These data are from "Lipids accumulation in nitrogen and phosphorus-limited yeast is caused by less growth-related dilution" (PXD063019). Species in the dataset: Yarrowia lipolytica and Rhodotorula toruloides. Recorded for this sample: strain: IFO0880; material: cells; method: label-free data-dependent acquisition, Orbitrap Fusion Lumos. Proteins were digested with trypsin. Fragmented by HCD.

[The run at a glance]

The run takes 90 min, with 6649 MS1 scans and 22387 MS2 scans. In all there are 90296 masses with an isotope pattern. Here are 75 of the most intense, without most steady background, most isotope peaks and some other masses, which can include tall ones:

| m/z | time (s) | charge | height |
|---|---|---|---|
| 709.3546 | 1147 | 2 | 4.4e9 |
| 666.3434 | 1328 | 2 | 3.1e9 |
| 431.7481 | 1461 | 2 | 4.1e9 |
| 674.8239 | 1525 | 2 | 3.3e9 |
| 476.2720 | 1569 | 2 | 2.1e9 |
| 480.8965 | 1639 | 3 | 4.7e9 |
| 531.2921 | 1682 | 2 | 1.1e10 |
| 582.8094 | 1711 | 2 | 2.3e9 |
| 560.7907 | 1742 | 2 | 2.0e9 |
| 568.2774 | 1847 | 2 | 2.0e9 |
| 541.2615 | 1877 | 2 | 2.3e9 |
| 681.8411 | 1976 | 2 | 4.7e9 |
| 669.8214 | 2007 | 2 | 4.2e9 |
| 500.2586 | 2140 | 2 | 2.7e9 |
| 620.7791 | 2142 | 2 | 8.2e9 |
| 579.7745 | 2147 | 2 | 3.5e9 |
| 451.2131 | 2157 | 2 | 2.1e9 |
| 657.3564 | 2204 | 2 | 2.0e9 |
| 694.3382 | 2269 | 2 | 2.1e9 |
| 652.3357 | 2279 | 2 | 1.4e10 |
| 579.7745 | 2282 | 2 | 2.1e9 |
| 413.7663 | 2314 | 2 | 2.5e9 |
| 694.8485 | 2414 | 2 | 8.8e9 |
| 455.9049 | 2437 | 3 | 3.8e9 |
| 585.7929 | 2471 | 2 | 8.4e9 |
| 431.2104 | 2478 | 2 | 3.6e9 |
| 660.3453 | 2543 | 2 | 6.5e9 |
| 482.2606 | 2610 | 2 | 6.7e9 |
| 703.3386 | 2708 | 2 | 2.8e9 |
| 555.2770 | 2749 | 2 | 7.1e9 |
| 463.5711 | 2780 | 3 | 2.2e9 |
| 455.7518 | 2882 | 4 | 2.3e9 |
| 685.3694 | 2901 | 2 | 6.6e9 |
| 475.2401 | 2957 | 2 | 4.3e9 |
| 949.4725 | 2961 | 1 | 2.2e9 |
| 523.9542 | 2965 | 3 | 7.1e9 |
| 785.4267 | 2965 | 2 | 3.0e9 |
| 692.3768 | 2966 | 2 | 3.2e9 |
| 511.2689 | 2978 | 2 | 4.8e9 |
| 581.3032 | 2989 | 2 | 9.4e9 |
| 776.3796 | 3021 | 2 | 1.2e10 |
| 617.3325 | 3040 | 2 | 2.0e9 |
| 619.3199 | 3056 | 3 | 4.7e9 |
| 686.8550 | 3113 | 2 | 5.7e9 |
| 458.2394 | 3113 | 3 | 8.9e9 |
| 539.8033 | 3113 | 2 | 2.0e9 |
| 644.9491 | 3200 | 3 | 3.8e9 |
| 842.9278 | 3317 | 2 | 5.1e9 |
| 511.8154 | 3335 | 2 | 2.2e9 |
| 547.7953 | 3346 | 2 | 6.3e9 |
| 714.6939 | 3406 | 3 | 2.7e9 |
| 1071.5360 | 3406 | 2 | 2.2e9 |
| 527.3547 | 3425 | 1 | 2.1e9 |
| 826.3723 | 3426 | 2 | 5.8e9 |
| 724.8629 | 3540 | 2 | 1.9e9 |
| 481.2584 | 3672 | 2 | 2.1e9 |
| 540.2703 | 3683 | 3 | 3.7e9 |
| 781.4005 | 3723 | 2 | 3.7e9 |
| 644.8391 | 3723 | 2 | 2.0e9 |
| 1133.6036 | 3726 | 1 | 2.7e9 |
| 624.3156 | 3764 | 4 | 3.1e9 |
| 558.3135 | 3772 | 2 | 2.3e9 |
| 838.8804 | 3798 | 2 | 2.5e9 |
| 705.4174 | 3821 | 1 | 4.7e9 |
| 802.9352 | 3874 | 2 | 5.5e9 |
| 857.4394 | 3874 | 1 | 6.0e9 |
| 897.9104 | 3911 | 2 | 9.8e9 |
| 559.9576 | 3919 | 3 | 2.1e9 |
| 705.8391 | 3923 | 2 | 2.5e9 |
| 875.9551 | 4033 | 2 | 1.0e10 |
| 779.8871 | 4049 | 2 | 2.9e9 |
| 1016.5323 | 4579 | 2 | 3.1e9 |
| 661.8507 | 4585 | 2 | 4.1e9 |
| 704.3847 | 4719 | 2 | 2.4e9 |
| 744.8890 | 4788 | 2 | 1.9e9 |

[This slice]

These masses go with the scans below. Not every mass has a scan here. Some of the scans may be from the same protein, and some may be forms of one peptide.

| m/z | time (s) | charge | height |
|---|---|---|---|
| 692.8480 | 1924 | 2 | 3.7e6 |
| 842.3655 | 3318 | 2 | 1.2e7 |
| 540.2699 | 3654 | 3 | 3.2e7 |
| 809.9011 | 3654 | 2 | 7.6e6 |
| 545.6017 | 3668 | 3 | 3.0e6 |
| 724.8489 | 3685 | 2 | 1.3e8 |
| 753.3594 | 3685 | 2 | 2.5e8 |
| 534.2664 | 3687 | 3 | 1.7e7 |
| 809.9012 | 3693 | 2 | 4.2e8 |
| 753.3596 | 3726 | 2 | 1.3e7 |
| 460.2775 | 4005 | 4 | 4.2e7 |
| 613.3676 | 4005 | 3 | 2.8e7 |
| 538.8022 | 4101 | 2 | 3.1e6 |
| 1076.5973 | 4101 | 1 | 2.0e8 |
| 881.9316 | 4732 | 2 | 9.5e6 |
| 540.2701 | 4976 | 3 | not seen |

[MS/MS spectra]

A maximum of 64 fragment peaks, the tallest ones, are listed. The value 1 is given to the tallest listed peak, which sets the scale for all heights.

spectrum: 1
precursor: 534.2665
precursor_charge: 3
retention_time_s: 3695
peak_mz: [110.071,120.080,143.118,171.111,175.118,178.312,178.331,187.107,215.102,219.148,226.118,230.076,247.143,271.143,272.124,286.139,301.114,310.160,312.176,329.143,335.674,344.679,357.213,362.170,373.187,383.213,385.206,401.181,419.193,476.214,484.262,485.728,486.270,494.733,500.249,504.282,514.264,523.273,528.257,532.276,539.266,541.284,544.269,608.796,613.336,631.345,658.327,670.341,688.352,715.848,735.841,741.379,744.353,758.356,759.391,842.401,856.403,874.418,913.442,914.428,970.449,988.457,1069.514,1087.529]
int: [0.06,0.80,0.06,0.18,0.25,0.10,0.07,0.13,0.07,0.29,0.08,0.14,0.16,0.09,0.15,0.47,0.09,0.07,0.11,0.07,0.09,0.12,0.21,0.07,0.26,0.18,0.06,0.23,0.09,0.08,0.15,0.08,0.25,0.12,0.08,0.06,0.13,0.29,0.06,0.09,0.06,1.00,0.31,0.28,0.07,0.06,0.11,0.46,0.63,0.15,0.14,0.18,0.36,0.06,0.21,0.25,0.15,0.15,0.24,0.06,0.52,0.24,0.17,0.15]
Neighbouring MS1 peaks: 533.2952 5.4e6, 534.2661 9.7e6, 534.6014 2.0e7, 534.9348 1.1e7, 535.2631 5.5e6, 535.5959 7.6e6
Peak assignments: no ion series assigned
Ranked matches: none found

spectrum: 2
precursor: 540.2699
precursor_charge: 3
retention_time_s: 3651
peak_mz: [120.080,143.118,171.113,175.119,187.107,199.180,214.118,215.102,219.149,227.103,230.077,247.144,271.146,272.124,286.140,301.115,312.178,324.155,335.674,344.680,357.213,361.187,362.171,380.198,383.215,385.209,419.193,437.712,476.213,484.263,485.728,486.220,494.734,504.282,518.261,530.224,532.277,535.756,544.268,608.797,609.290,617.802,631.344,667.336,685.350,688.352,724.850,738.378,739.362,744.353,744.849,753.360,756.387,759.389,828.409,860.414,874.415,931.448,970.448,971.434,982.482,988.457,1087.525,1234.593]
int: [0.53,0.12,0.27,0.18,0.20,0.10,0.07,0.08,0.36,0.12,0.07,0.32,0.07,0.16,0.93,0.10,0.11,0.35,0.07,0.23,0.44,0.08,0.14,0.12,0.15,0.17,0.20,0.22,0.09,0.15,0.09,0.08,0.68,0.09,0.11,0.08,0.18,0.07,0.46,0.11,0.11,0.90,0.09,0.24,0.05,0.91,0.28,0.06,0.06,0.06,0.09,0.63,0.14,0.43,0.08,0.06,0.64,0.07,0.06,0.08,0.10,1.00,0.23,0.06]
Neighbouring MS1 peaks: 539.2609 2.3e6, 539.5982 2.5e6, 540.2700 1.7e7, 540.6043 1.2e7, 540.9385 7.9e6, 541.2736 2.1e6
Peak assignments: 175.12: y1 +R, 312.18: y2 +H, 383.22: y3 +A, 484.26: y4 +T, 271.15: y5^2+ +G, 688.35: y6 +F, 344.68: y6^2+, 759.39: y7 +A, 380.20: y7^2+, 874.42: y8 +D, 437.71: y8^2+, 988.46: y9 +N, 494.73: y9^2+, 1087.53: y10 +V, 544.27: y10^2+, 1234.59: y11 +F, 617.80: y11^2+, 667.34: y12^2+ +V, 724.85: y13^2+ +D, 753.36: y14^2+ +G, 171.11: b2 +LG, 286.14: b3 +D, 385.21: b4 +V, 532.28: b5 +F, 631.34: b6 +V, 860.41: b8 +ND, 931.45: b9 +A, 335.67: y6-H2O^2+, 970.45: y9-H2O, 971.43: y9-NH3, 485.73: y9-H2O^2+, 486.22: y9-NH3^2+, 535.76: y10-NH3^2+, 608.80: y11-H2O^2+, 609.29: y11-NH3^2+, 744.35: y14-H2O^2+, 744.85: y14-NH3^2+, 143.12: a2, 357.21: a4, 504.28: a5, 187.11: internal DV-CO, 214.12: internal VN, 215.10: internal DV, 219.15: internal VF-CO, 230.08: internal ND, 247.14: internal VF, 272.12: internal GDV, 301.12: internal NDA, 361.19: internal FVN, 362.17: internal DVF, 419.19: internal GDVF, 476.21: internal FVND, 120.08: imm. F
Ranked matches:
1) LGDVFVNDAFGTAHR, probability 99%

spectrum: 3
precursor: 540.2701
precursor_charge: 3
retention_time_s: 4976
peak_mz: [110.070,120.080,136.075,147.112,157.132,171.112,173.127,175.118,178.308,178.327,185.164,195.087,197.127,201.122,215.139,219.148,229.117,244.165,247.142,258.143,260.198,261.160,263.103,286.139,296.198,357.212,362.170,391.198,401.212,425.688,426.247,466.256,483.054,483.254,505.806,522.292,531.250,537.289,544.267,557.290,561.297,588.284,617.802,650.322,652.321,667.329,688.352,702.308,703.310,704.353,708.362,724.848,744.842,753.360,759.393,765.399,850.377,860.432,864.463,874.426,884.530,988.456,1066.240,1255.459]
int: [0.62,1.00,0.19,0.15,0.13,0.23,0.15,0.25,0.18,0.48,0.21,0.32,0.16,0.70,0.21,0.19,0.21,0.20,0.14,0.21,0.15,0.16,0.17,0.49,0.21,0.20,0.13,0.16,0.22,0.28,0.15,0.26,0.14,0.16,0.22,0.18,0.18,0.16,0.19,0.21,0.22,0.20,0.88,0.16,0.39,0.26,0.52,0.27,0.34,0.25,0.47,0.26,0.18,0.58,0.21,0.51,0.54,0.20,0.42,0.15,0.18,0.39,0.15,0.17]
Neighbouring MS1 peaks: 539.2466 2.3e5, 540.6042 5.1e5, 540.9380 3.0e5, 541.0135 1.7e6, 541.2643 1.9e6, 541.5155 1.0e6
The same precursor as scan 2, but 22 min later. Recurring here: scan 2's y6, y7, y9, y10^2+, y11^2+, y12^2+, y13^2+ and y14^2+.
Peak assignments: 175.12: y1 +R, 688.35: y6, 759.39: y7 +A, 988.46: y9 +ND, 544.27: y10^2+ +V, 617.80: y11^2+ +F, 667.33: y12^2+ +V, 724.85: y13^2+ +D, 753.36: y14^2+ +G, 171.11: b2 +LG, 286.14: b3 +D, 466.26: y4-H2O, 744.84: y14-NH3^2+, 258.14: a3, 362.17: internal DVF, 110.07: imm. H, 120.08: imm. F
Ranked matches:
1) LGDVFVNDAFGTAHR, probability 99%

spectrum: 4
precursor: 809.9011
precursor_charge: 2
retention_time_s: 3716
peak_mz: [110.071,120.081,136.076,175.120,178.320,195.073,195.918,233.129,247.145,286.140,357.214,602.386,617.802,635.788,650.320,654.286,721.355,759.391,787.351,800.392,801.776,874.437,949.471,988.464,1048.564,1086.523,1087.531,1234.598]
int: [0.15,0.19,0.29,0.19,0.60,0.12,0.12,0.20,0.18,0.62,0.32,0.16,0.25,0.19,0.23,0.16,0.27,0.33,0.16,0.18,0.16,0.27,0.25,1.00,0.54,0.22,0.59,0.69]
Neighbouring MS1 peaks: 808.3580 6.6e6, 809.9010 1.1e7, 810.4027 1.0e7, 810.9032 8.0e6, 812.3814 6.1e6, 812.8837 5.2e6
Same neutral mass as scan 2, in a different charge state. Recurring here: scan 2's b3, y1, y7, y9, y10, y11 and y11^2+.
Peak assignments: 175.12: y1 +R, 759.39: y7, 988.46: y9 +ND, 1087.53: y10 +V, 1234.60: y11 +F, 617.80: y11^2+, 286.14: b3 +LGD, 247.15: internal VF, 110.07: imm. H, 120.08: imm. F
Ranked matches:
1) LGDVFVNDAFGTAHR, probability 90%

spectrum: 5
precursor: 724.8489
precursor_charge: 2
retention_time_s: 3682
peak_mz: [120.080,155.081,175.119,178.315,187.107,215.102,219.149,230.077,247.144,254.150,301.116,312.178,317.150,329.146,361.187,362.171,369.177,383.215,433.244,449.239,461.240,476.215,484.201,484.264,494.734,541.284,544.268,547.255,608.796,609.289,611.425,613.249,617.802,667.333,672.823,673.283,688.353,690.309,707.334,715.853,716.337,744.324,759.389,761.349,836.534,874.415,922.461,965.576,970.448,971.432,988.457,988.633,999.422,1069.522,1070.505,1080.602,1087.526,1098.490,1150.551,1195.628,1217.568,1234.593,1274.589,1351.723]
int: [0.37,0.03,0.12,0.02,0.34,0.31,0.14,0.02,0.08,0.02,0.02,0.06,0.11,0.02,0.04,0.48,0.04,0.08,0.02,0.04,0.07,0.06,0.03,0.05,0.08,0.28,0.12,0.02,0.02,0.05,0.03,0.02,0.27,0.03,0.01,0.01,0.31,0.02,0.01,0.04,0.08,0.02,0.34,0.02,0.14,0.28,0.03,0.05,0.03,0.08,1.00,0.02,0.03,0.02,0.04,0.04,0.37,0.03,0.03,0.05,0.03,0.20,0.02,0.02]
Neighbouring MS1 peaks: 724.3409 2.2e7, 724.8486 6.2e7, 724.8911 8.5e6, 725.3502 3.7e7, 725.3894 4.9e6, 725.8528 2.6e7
Against scan 4, the neutral mass is about 170.10 Da lighter. Recurring here: scan 4's y1, y7, y9, y10, y11 and y11^2+.
Peak assignments: 175.12: y1 +R, 312.18: y2 +H, 383.22: y3 +A, 484.26: y4 +T, 541.28: y5 +G, 688.35: y6 +F, 759.39: y7 +A, 874.42: y8 +D, 988.46: y9 +N, 494.73: y9^2+, 1087.53: y10 +V, 544.27: y10^2+, 1234.59: y11 +F, 617.80: y11^2+, 667.33: y12^2+ +V, 215.10: b2 +DV, 362.17: b3 +F, 461.24: b4 +V, 690.31: b6 +ND, 761.35: b7 +A, 1274.59: b12, 970.45: y9-H2O, 971.43: y9-NH3, 1069.52: y10-H2O, 1070.51: y10-NH3, 1217.57: y11-NH3, 608.80: y11-H2O^2+, 609.29: y11-NH3^2+, 673.28: b6-NH3, 744.32: b7-NH3, 187.11: a2, 433.24: a4, 716.34: prec-NH3^2+, 219.15: internal VF-CO, 230.08: internal ND, 247.14: internal VF, 301.12: internal NDA, 329.15: internal VND, 361.19: internal FVN, 476.22: internal FVND, 120.08: imm. F
Ranked matches:
1) DVFVNDAFGTAHR, probability 99%

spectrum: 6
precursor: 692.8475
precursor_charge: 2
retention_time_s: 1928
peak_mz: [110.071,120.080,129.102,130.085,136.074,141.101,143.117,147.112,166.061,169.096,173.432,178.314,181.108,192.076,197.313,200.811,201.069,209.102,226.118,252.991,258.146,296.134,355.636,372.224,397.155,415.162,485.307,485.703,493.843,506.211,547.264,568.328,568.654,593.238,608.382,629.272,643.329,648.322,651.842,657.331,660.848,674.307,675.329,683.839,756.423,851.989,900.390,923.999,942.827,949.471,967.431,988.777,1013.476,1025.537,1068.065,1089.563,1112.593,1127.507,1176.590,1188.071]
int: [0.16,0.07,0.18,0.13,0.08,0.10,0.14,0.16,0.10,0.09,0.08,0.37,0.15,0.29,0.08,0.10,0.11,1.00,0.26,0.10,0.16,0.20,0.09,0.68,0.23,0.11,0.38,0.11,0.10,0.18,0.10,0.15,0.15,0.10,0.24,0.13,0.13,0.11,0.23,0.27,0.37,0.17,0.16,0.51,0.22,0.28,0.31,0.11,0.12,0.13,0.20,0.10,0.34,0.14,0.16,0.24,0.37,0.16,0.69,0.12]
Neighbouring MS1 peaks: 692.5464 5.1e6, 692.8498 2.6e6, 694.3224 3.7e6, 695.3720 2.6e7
Peak assignments: 147.11: y1 +K, 372.22: y3 +PQ, 485.31: y4 +L, 756.42: y7 +GVD, 1089.56: y10 +SM(+15.99)V, 1176.59: y11 +S, 657.33: y12^2+ +H, 209.10: b2 +AH, 296.13: b3 +S, 629.27: b6 +SM(+15.99)V, 900.39: b9 +GVD, 1013.48: b10 +L, 129.10: y1-H2O, 130.09: y1-NH3, 258.15: y2-NH3, 1112.59: y11-CH4SO, 648.32: y12-H2O^2+, 949.47: b10-CH4SO, 181.11: a2, 660.85: prec-CH4SO^2+, 683.84: prec-H2O^2+, 226.12: internal PQ, 110.07: imm. H
Ranked matches:
1) AHSSM(+15.99)VGVDLPQK, probability 99%

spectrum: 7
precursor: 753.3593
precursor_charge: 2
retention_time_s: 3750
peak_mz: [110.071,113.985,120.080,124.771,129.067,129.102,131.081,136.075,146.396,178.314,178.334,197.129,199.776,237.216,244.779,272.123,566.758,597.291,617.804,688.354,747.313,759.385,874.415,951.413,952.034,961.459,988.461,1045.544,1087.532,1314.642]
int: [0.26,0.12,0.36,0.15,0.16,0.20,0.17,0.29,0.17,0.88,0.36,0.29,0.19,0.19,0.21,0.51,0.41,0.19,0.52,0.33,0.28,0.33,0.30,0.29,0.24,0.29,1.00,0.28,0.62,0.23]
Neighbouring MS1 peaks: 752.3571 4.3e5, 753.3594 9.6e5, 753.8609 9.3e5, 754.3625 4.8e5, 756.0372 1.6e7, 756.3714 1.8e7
Compared with scan 5, this peptide measures about 57.02 Da heavier. The peaks in common include scan 5's y6, y7, y8, y9, y10 and y11^2+. Shifted by that mass: scan 5's b2 to 272.12 (b3 here).
Peak assignments: 688.35: y6, 759.39: y7 +A, 874.42: y8 +D, 988.46: y9 +N, 1087.53: y10 +V, 617.80: y11^2+ +F, 272.12: b3 +GDV, 110.07: imm. H, 120.08: imm. F
Ranked matches:
1) GDVFVNDAFGTAHR, probability 90%

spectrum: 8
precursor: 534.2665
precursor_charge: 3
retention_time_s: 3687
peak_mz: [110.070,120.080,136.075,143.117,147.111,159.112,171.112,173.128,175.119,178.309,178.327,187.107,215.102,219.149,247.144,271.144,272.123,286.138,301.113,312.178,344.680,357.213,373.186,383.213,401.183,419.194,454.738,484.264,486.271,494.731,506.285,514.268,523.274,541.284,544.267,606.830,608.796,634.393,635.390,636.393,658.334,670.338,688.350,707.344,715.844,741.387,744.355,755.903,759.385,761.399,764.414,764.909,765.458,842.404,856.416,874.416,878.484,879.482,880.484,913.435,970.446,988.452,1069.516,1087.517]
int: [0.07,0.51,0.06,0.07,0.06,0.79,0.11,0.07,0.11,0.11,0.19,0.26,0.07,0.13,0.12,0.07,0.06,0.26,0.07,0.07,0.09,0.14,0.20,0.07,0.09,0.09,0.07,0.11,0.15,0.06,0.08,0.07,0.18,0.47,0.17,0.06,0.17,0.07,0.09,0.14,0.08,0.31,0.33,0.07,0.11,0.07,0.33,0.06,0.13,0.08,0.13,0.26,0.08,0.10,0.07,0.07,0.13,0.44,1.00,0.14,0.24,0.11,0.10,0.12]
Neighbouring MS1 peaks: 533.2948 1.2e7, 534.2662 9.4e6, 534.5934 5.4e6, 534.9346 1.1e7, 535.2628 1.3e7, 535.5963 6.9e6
Peak assignments: no ion series assigned
Ranked matches: unassigned

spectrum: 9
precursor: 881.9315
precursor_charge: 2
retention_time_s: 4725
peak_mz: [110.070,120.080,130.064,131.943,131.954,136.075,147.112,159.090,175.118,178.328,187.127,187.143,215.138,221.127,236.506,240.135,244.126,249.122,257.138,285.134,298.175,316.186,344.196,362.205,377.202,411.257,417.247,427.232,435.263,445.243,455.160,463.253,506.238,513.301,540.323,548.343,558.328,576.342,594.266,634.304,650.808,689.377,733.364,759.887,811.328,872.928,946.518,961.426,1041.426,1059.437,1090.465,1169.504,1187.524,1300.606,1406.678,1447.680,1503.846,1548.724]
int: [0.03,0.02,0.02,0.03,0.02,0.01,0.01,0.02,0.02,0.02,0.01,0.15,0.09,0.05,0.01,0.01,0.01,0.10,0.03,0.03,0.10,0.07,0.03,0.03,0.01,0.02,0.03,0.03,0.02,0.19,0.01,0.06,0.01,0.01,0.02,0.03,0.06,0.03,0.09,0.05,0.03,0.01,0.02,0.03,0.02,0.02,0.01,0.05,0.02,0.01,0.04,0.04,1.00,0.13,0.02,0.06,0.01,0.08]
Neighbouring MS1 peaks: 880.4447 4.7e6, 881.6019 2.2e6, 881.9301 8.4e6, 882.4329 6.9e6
Peak assignments: 147.11: y1 +K, 377.20: y3 +TE, 506.24: y4 +E, 634.30: y6 +GA, 733.36: y7 +V, 961.43: y8 +C(+125.05), 1090.47: y9 +E, 1187.52: y10 +P, 594.27: y10^2+, 1300.61: y11 +L, 650.81: y11^2+, 1447.68: y12 +F, 1548.72: y13 +T, 215.14: b2 +TI, 316.19: b3 +T, 463.25: b4 +F, 576.34: b5 +L, 1169.50: y10-H2O, 298.18: b3-H2O, 445.24: b4-H2O, 558.33: b5-H2O, 187.14: a2, 435.26: a4, 548.34: a5, 872.93: prec-H2O^2+, 221.13: internal TF-CO, 249.12: internal TF, 344.20: internal ITF-H2O, 362.21: internal ITF, 455.16: internal PEC(+125.05), 120.08: imm. F
Ranked matches:
1) TITFLPEC(+125.05)VGAETEK, probability 99%

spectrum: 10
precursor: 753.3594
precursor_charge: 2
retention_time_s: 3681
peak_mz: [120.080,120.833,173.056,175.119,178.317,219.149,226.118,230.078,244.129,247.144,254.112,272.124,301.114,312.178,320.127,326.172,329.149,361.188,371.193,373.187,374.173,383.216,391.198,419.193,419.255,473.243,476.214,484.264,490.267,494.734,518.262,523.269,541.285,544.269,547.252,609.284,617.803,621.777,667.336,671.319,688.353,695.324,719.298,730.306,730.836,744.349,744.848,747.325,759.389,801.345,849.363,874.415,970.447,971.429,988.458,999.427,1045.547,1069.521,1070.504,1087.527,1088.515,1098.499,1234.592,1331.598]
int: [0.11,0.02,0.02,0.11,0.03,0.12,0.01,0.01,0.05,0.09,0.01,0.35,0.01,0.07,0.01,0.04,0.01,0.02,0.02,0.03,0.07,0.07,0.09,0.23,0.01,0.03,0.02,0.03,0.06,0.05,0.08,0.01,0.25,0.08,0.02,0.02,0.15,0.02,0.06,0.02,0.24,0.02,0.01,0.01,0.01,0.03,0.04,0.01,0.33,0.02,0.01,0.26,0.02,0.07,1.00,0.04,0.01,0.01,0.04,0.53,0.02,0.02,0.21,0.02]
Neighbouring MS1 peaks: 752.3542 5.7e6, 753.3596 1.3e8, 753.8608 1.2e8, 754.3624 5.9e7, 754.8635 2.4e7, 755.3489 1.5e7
The same precursor as scan 7. Recurring here: scan 7's b3, y6, y7, y8, y9, y10 and y11^2+.
Peak assignments: 175.12: y1 +R, 312.18: y2 +H, 383.22: y3 +A, 484.26: y4 +T, 541.29: y5 +G, 688.35: y6 +F, 759.39: y7 +A, 874.42: y8 +D, 988.46: y9 +N, 494.73: y9^2+, 1087.53: y10 +V, 544.27: y10^2+, 1234.59: y11 +F, 617.80: y11^2+, 667.34: y12^2+ +V, 173.06: b2 +GD, 272.12: b3 +V, 419.19: b4 +F, 518.26: b5 +V, 747.33: b7 +ND, 1331.60: b13, 523.27: y5-H2O, 371.19: y7-H2O^2+, 970.45: y9-H2O, 971.43: y9-NH3, 1069.52: y10-H2O, 1070.50: y10-NH3, 609.28: y11-NH3^2+, 254.11: b3-H2O, 730.31: b7-NH3, 801.35: b8-NH3, 244.13: a3, 391.20: a4, 490.27: a5, 744.35: prec-H2O^2+, 744.85: prec-NH3^2+, 219.15: internal VF-CO, 230.08: internal ND, 247.14: internal VF, 301.11: internal NDA, 361.19: internal FVN, 476.21: internal FVND, 120.08: imm. F
Ranked matches:
1) GDVFVNDAFGTAHR, probability 99%

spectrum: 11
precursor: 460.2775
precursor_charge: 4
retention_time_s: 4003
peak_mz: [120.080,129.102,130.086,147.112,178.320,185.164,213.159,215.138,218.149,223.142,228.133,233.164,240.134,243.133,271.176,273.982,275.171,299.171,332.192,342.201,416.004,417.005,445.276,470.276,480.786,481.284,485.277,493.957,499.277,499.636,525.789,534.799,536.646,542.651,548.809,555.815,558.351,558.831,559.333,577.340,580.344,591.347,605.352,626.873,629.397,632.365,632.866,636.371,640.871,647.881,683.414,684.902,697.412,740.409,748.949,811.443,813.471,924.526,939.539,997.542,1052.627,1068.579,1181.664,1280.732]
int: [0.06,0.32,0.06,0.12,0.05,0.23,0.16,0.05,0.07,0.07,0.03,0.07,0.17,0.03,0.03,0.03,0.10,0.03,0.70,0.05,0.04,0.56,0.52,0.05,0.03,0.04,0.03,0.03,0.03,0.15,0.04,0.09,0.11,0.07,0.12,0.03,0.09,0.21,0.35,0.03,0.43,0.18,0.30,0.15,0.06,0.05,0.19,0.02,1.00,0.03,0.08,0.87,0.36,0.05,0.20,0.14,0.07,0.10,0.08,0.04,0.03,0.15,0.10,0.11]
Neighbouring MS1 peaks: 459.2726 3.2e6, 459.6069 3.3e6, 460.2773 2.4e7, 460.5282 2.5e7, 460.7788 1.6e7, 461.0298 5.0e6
Peak assignments: 147.11: y1 +K, 218.15: y2 +A, 275.17: y3 +G, 332.19: y4 +G, 445.28: y5 +L, 223.14: y5^2+, 629.40: y7 +AI, 636.37: y12^2+, 684.90: y13^2+ +P, 748.95: y14^2+ +K, 499.64: y14^3+, 813.47: y15^2+ +E, 542.65: y15^3+, 580.34: y16^3+ +L, 213.16: b2 +VL, 342.20: b3 +E, 548.81: b9^2+, 605.35: b10^2+ +L, 1280.73: b11 +A, 640.87: b11^2+, 697.41: b12^2+ +I, 129.10: y1-H2O, 130.09: y1-NH3, 185.16: a2, 215.14: internal LE-CO, 228.13: internal LGG, 243.13: internal LE, 299.17: internal LGGA, 740.41: internal PERPFL, 120.08: imm. F
Ranked matches:
1) VLEKPERPFLAILGGAK, probability 99%

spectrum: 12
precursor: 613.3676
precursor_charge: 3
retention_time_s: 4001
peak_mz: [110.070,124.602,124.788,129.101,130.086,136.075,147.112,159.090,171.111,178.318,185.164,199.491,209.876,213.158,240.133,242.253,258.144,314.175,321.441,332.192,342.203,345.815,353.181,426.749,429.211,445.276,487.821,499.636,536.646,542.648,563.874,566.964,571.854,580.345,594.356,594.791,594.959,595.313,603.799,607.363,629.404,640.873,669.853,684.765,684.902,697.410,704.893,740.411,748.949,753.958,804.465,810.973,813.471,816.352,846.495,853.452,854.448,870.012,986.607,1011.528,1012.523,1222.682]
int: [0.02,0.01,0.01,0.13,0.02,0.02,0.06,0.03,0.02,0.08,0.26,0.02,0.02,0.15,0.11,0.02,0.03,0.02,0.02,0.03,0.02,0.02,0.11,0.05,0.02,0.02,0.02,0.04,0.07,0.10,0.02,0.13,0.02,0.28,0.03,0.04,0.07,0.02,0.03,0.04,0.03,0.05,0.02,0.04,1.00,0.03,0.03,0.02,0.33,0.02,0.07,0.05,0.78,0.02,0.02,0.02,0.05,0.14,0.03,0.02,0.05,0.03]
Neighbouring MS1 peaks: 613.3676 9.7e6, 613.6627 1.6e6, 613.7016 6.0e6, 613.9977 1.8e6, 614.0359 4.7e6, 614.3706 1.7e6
The same neutral mass as scan 11, at another charge and at about the same time. Shared peaks include scan 11's y5, y7, y13^2+, y14^2+, y14^3+, y15^2+, y15^3+ and y16^3+.
Peak assignments: 147.11: y1 +K, 332.19: y4 +GGA, 445.28: y5 +L, 629.40: y7 +AI, 986.61: y10 +PFL, 571.85: y11^2+ +R, 684.90: y13^2+ +PE, 748.95: y14^2+ +K, 499.64: y14^3+, 813.47: y15^2+ +E, 542.65: y15^3+, 870.01: y16^2+ +L, 580.35: y16^3+, 213.16: b2 +VL, 342.20: b3 +E, 426.75: b7^2+, 640.87: b11^2+, 697.41: b12^2+ +I, 753.96: b13^2+ +L, 810.97: b15^2+ +GG, 846.50: b16^2+ +A, 129.10: y1-H2O, 130.09: y1-NH3, 258.14: y3-NH3, 804.47: y15-H2O^2+, 185.16: a2, 607.36: prec-H2O^3+, 171.11: internal LG, 740.41: internal PERPFL
Ranked matches:
1) VLEKPERPFLAILGGAK, probability 99%

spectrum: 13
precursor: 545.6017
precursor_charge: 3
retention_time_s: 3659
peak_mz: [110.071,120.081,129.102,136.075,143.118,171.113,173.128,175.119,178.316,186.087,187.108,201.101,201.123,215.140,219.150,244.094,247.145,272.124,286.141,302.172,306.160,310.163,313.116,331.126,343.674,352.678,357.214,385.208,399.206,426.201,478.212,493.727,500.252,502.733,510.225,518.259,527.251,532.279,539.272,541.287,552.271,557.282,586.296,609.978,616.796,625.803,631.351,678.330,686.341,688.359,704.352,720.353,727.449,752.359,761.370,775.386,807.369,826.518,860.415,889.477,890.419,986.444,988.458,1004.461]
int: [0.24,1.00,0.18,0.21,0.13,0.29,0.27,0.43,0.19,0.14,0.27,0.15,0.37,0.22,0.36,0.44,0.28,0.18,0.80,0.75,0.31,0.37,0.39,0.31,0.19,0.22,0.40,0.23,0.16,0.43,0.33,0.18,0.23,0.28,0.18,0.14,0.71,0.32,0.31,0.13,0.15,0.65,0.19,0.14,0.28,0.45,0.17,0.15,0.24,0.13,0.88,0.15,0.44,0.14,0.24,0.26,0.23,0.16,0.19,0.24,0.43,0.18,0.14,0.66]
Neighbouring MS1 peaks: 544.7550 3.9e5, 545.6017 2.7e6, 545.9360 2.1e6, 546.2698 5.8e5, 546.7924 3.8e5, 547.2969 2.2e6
Compared with scan 3, the neutral mass is about 15.99 Da heavier. The peaks in common include scan 3's b2, b3 and y1. Moved by the same mass, divided by the ion's charge: that scan's y6 to 704.35, y7 to 775.39, y9 to 1004.46, y10^2+ to 552.27, y11^2+ to 625.80.
Peak assignments: 175.12: y1 +R, 399.21: y3 +AH(+15.99), 500.25: y4 +T, 557.28: y5 +G, 704.35: y6 +F, 352.68: y6^2+, 775.39: y7 +A, 890.42: y8 +D, 1004.46: y9 +N, 502.73: y9^2+, 552.27: y10^2+ +V, 625.80: y11^2+ +F, 761.37: y14^2+ +GDV, 171.11: b2 +LG, 286.14: b3 +D, 385.21: b4 +V, 532.28: b5 +F, 631.35: b6 +V, 860.42: b8 +ND, 310.16: y2-H2O, 539.27: y5-H2O, 686.34: y6-H2O, 343.67: y6-H2O^2+, 986.44: y9-H2O, 493.73: y9-H2O^2+, 616.80: y11-H2O^2+, 752.36: y14-H2O^2+, 143.12: a2, 357.21: a4, 219.15: internal VF-CO, 247.15: internal VF, 272.12: internal GDV, 110.07: imm. H, 120.08: imm. F
Ranked matches:
1) LGDVFVNDAFGTAH(+15.99)R, probability 75%

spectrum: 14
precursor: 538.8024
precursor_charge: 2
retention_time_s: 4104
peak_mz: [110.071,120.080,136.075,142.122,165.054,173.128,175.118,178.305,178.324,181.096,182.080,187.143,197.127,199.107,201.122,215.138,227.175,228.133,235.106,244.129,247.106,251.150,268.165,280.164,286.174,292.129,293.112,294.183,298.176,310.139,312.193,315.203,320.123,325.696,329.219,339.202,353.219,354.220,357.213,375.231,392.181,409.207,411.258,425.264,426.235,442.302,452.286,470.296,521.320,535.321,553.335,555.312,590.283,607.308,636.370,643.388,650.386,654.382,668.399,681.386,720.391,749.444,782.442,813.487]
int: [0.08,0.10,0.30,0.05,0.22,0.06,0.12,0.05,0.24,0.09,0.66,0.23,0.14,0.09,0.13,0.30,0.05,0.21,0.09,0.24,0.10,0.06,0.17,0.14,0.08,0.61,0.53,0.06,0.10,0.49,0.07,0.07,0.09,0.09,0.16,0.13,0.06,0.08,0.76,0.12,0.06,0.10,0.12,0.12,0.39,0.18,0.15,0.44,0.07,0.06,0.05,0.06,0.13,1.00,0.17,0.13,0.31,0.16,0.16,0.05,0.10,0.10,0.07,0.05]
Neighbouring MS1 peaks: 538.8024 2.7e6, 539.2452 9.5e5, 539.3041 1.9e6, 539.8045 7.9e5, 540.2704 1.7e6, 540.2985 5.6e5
Peak assignments: 182.08: y1 +Y, 310.14: y2 +Q, 409.21: y3 +V, 607.31: y5 +PT, 720.39: y6 +L, 215.14: b2 +IT, 286.17: b3 +A, 357.21: b4 +A, 470.30: b5 +L, 668.40: b7 +PT, 292.13: y2-H2O, 293.11: y2-NH3, 392.18: y3-NH3, 590.28: y5-NH3, 197.13: b2-H2O, 268.17: b3-H2O, 339.20: b4-H2O, 452.29: b5-H2O, 650.39: b7-H2O, 187.14: a2, 329.22: a4, 442.30: a5, 173.13: internal TV-CO, 181.10: internal PT-H2O, 199.11: internal PT, 201.12: internal TV, 228.13: internal VQ, 244.13: internal TAA, 280.16: internal PTV-H2O, 294.18: internal LPT-H2O, 298.18: internal PTV, 312.19: internal LPT, 353.22: internal AALP, 411.26: internal LPTV, 426.24: internal PTVQ, 136.08: imm. Y
Ranked matches:
1) ITAALPTVQY, probability 99%

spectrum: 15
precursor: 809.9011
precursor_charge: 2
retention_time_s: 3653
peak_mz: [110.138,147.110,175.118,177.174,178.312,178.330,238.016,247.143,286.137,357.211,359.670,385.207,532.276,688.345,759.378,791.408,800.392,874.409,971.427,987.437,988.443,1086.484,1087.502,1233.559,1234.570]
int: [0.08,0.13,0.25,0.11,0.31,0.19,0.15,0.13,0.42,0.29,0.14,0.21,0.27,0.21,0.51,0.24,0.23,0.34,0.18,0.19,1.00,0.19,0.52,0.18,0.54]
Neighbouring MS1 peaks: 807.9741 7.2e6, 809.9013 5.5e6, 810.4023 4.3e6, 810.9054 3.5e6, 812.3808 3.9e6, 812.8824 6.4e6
Same precursor as scan 4. Recurring here: that scan's b3, y1, y7 and y9.
Peak assignments: 175.12: y1 +R, 688.35: y6, 759.38: y7 +A, 874.41: y8 +D, 988.44: y9 +N, 1087.50: y10 +V, 1234.57: y11 +F, 286.14: b3 +LGD, 385.21: b4 +V, 532.28: b5 +F, 971.43: y9-NH3, 357.21: a4, 247.14: internal VF
Ranked matches:
1) LGDVFVNDAFGTAHR, probability 99%

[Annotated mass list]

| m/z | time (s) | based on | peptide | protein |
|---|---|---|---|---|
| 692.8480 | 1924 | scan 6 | AHSSM(+15.99)VGVDLPQK | Phosphoglycerate kinase (A0A061BI85) |
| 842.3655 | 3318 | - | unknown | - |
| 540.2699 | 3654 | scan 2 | LGDVFVNDAFGTAHR | Phosphoglycerate kinase (A0A061BI85) |
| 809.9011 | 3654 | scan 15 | LGDVFVNDAFGTAHR | Phosphoglycerate kinase (A0A061BI85) |
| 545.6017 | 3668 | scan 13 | LGDVFVNDAFGTAH(+15.99)R (uncertain) | Phosphoglycerate kinase (A0A061BI85), if the peptide is right |
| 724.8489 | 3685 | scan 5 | DVFVNDAFGTAHR | Phosphoglycerate kinase (A0A061BI85) |
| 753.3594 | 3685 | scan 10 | GDVFVNDAFGTAHR | Phosphoglycerate kinase (A0A061BI85) |
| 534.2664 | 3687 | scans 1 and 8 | unknown | - |
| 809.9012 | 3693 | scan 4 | LGDVFVNDAFGTAHR | Phosphoglycerate kinase (A0A061BI85) |
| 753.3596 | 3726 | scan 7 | GDVFVNDAFGTAHR | Phosphoglycerate kinase (A0A061BI85) |
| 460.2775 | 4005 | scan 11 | VLEKPERPFLAILGGAK | Phosphoglycerate kinase (A0A061BI85) |
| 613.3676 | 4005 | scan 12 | VLEKPERPFLAILGGAK | Phosphoglycerate kinase (A0A061BI85) |
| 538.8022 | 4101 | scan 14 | ITAALPTVQY | Phosphoglycerate kinase (A0A061BI85) |
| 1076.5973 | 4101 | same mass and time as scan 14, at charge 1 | ITAALPTVQY | Phosphoglycerate kinase (A0A061BI85) |
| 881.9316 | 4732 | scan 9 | TITFLPEC(+125.05)VGAETEK | Phosphoglycerate kinase (A0A061BI85) |
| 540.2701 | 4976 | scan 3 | LGDVFVNDAFGTAHR | Phosphoglycerate kinase (A0A061BI85) |

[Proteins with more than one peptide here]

- Scans 2, 3, 4, 5, 6, 7, 9, 10, 11, 12, 14 and 15: 7 peptides of Phosphoglycerate kinase (FGENESH: predicted gene_8.31, A0A061BI85). These scans cover residues 43-52, 95-109, 160-187 and 203-219 of its 421 residues. Scan 13 may belong here too.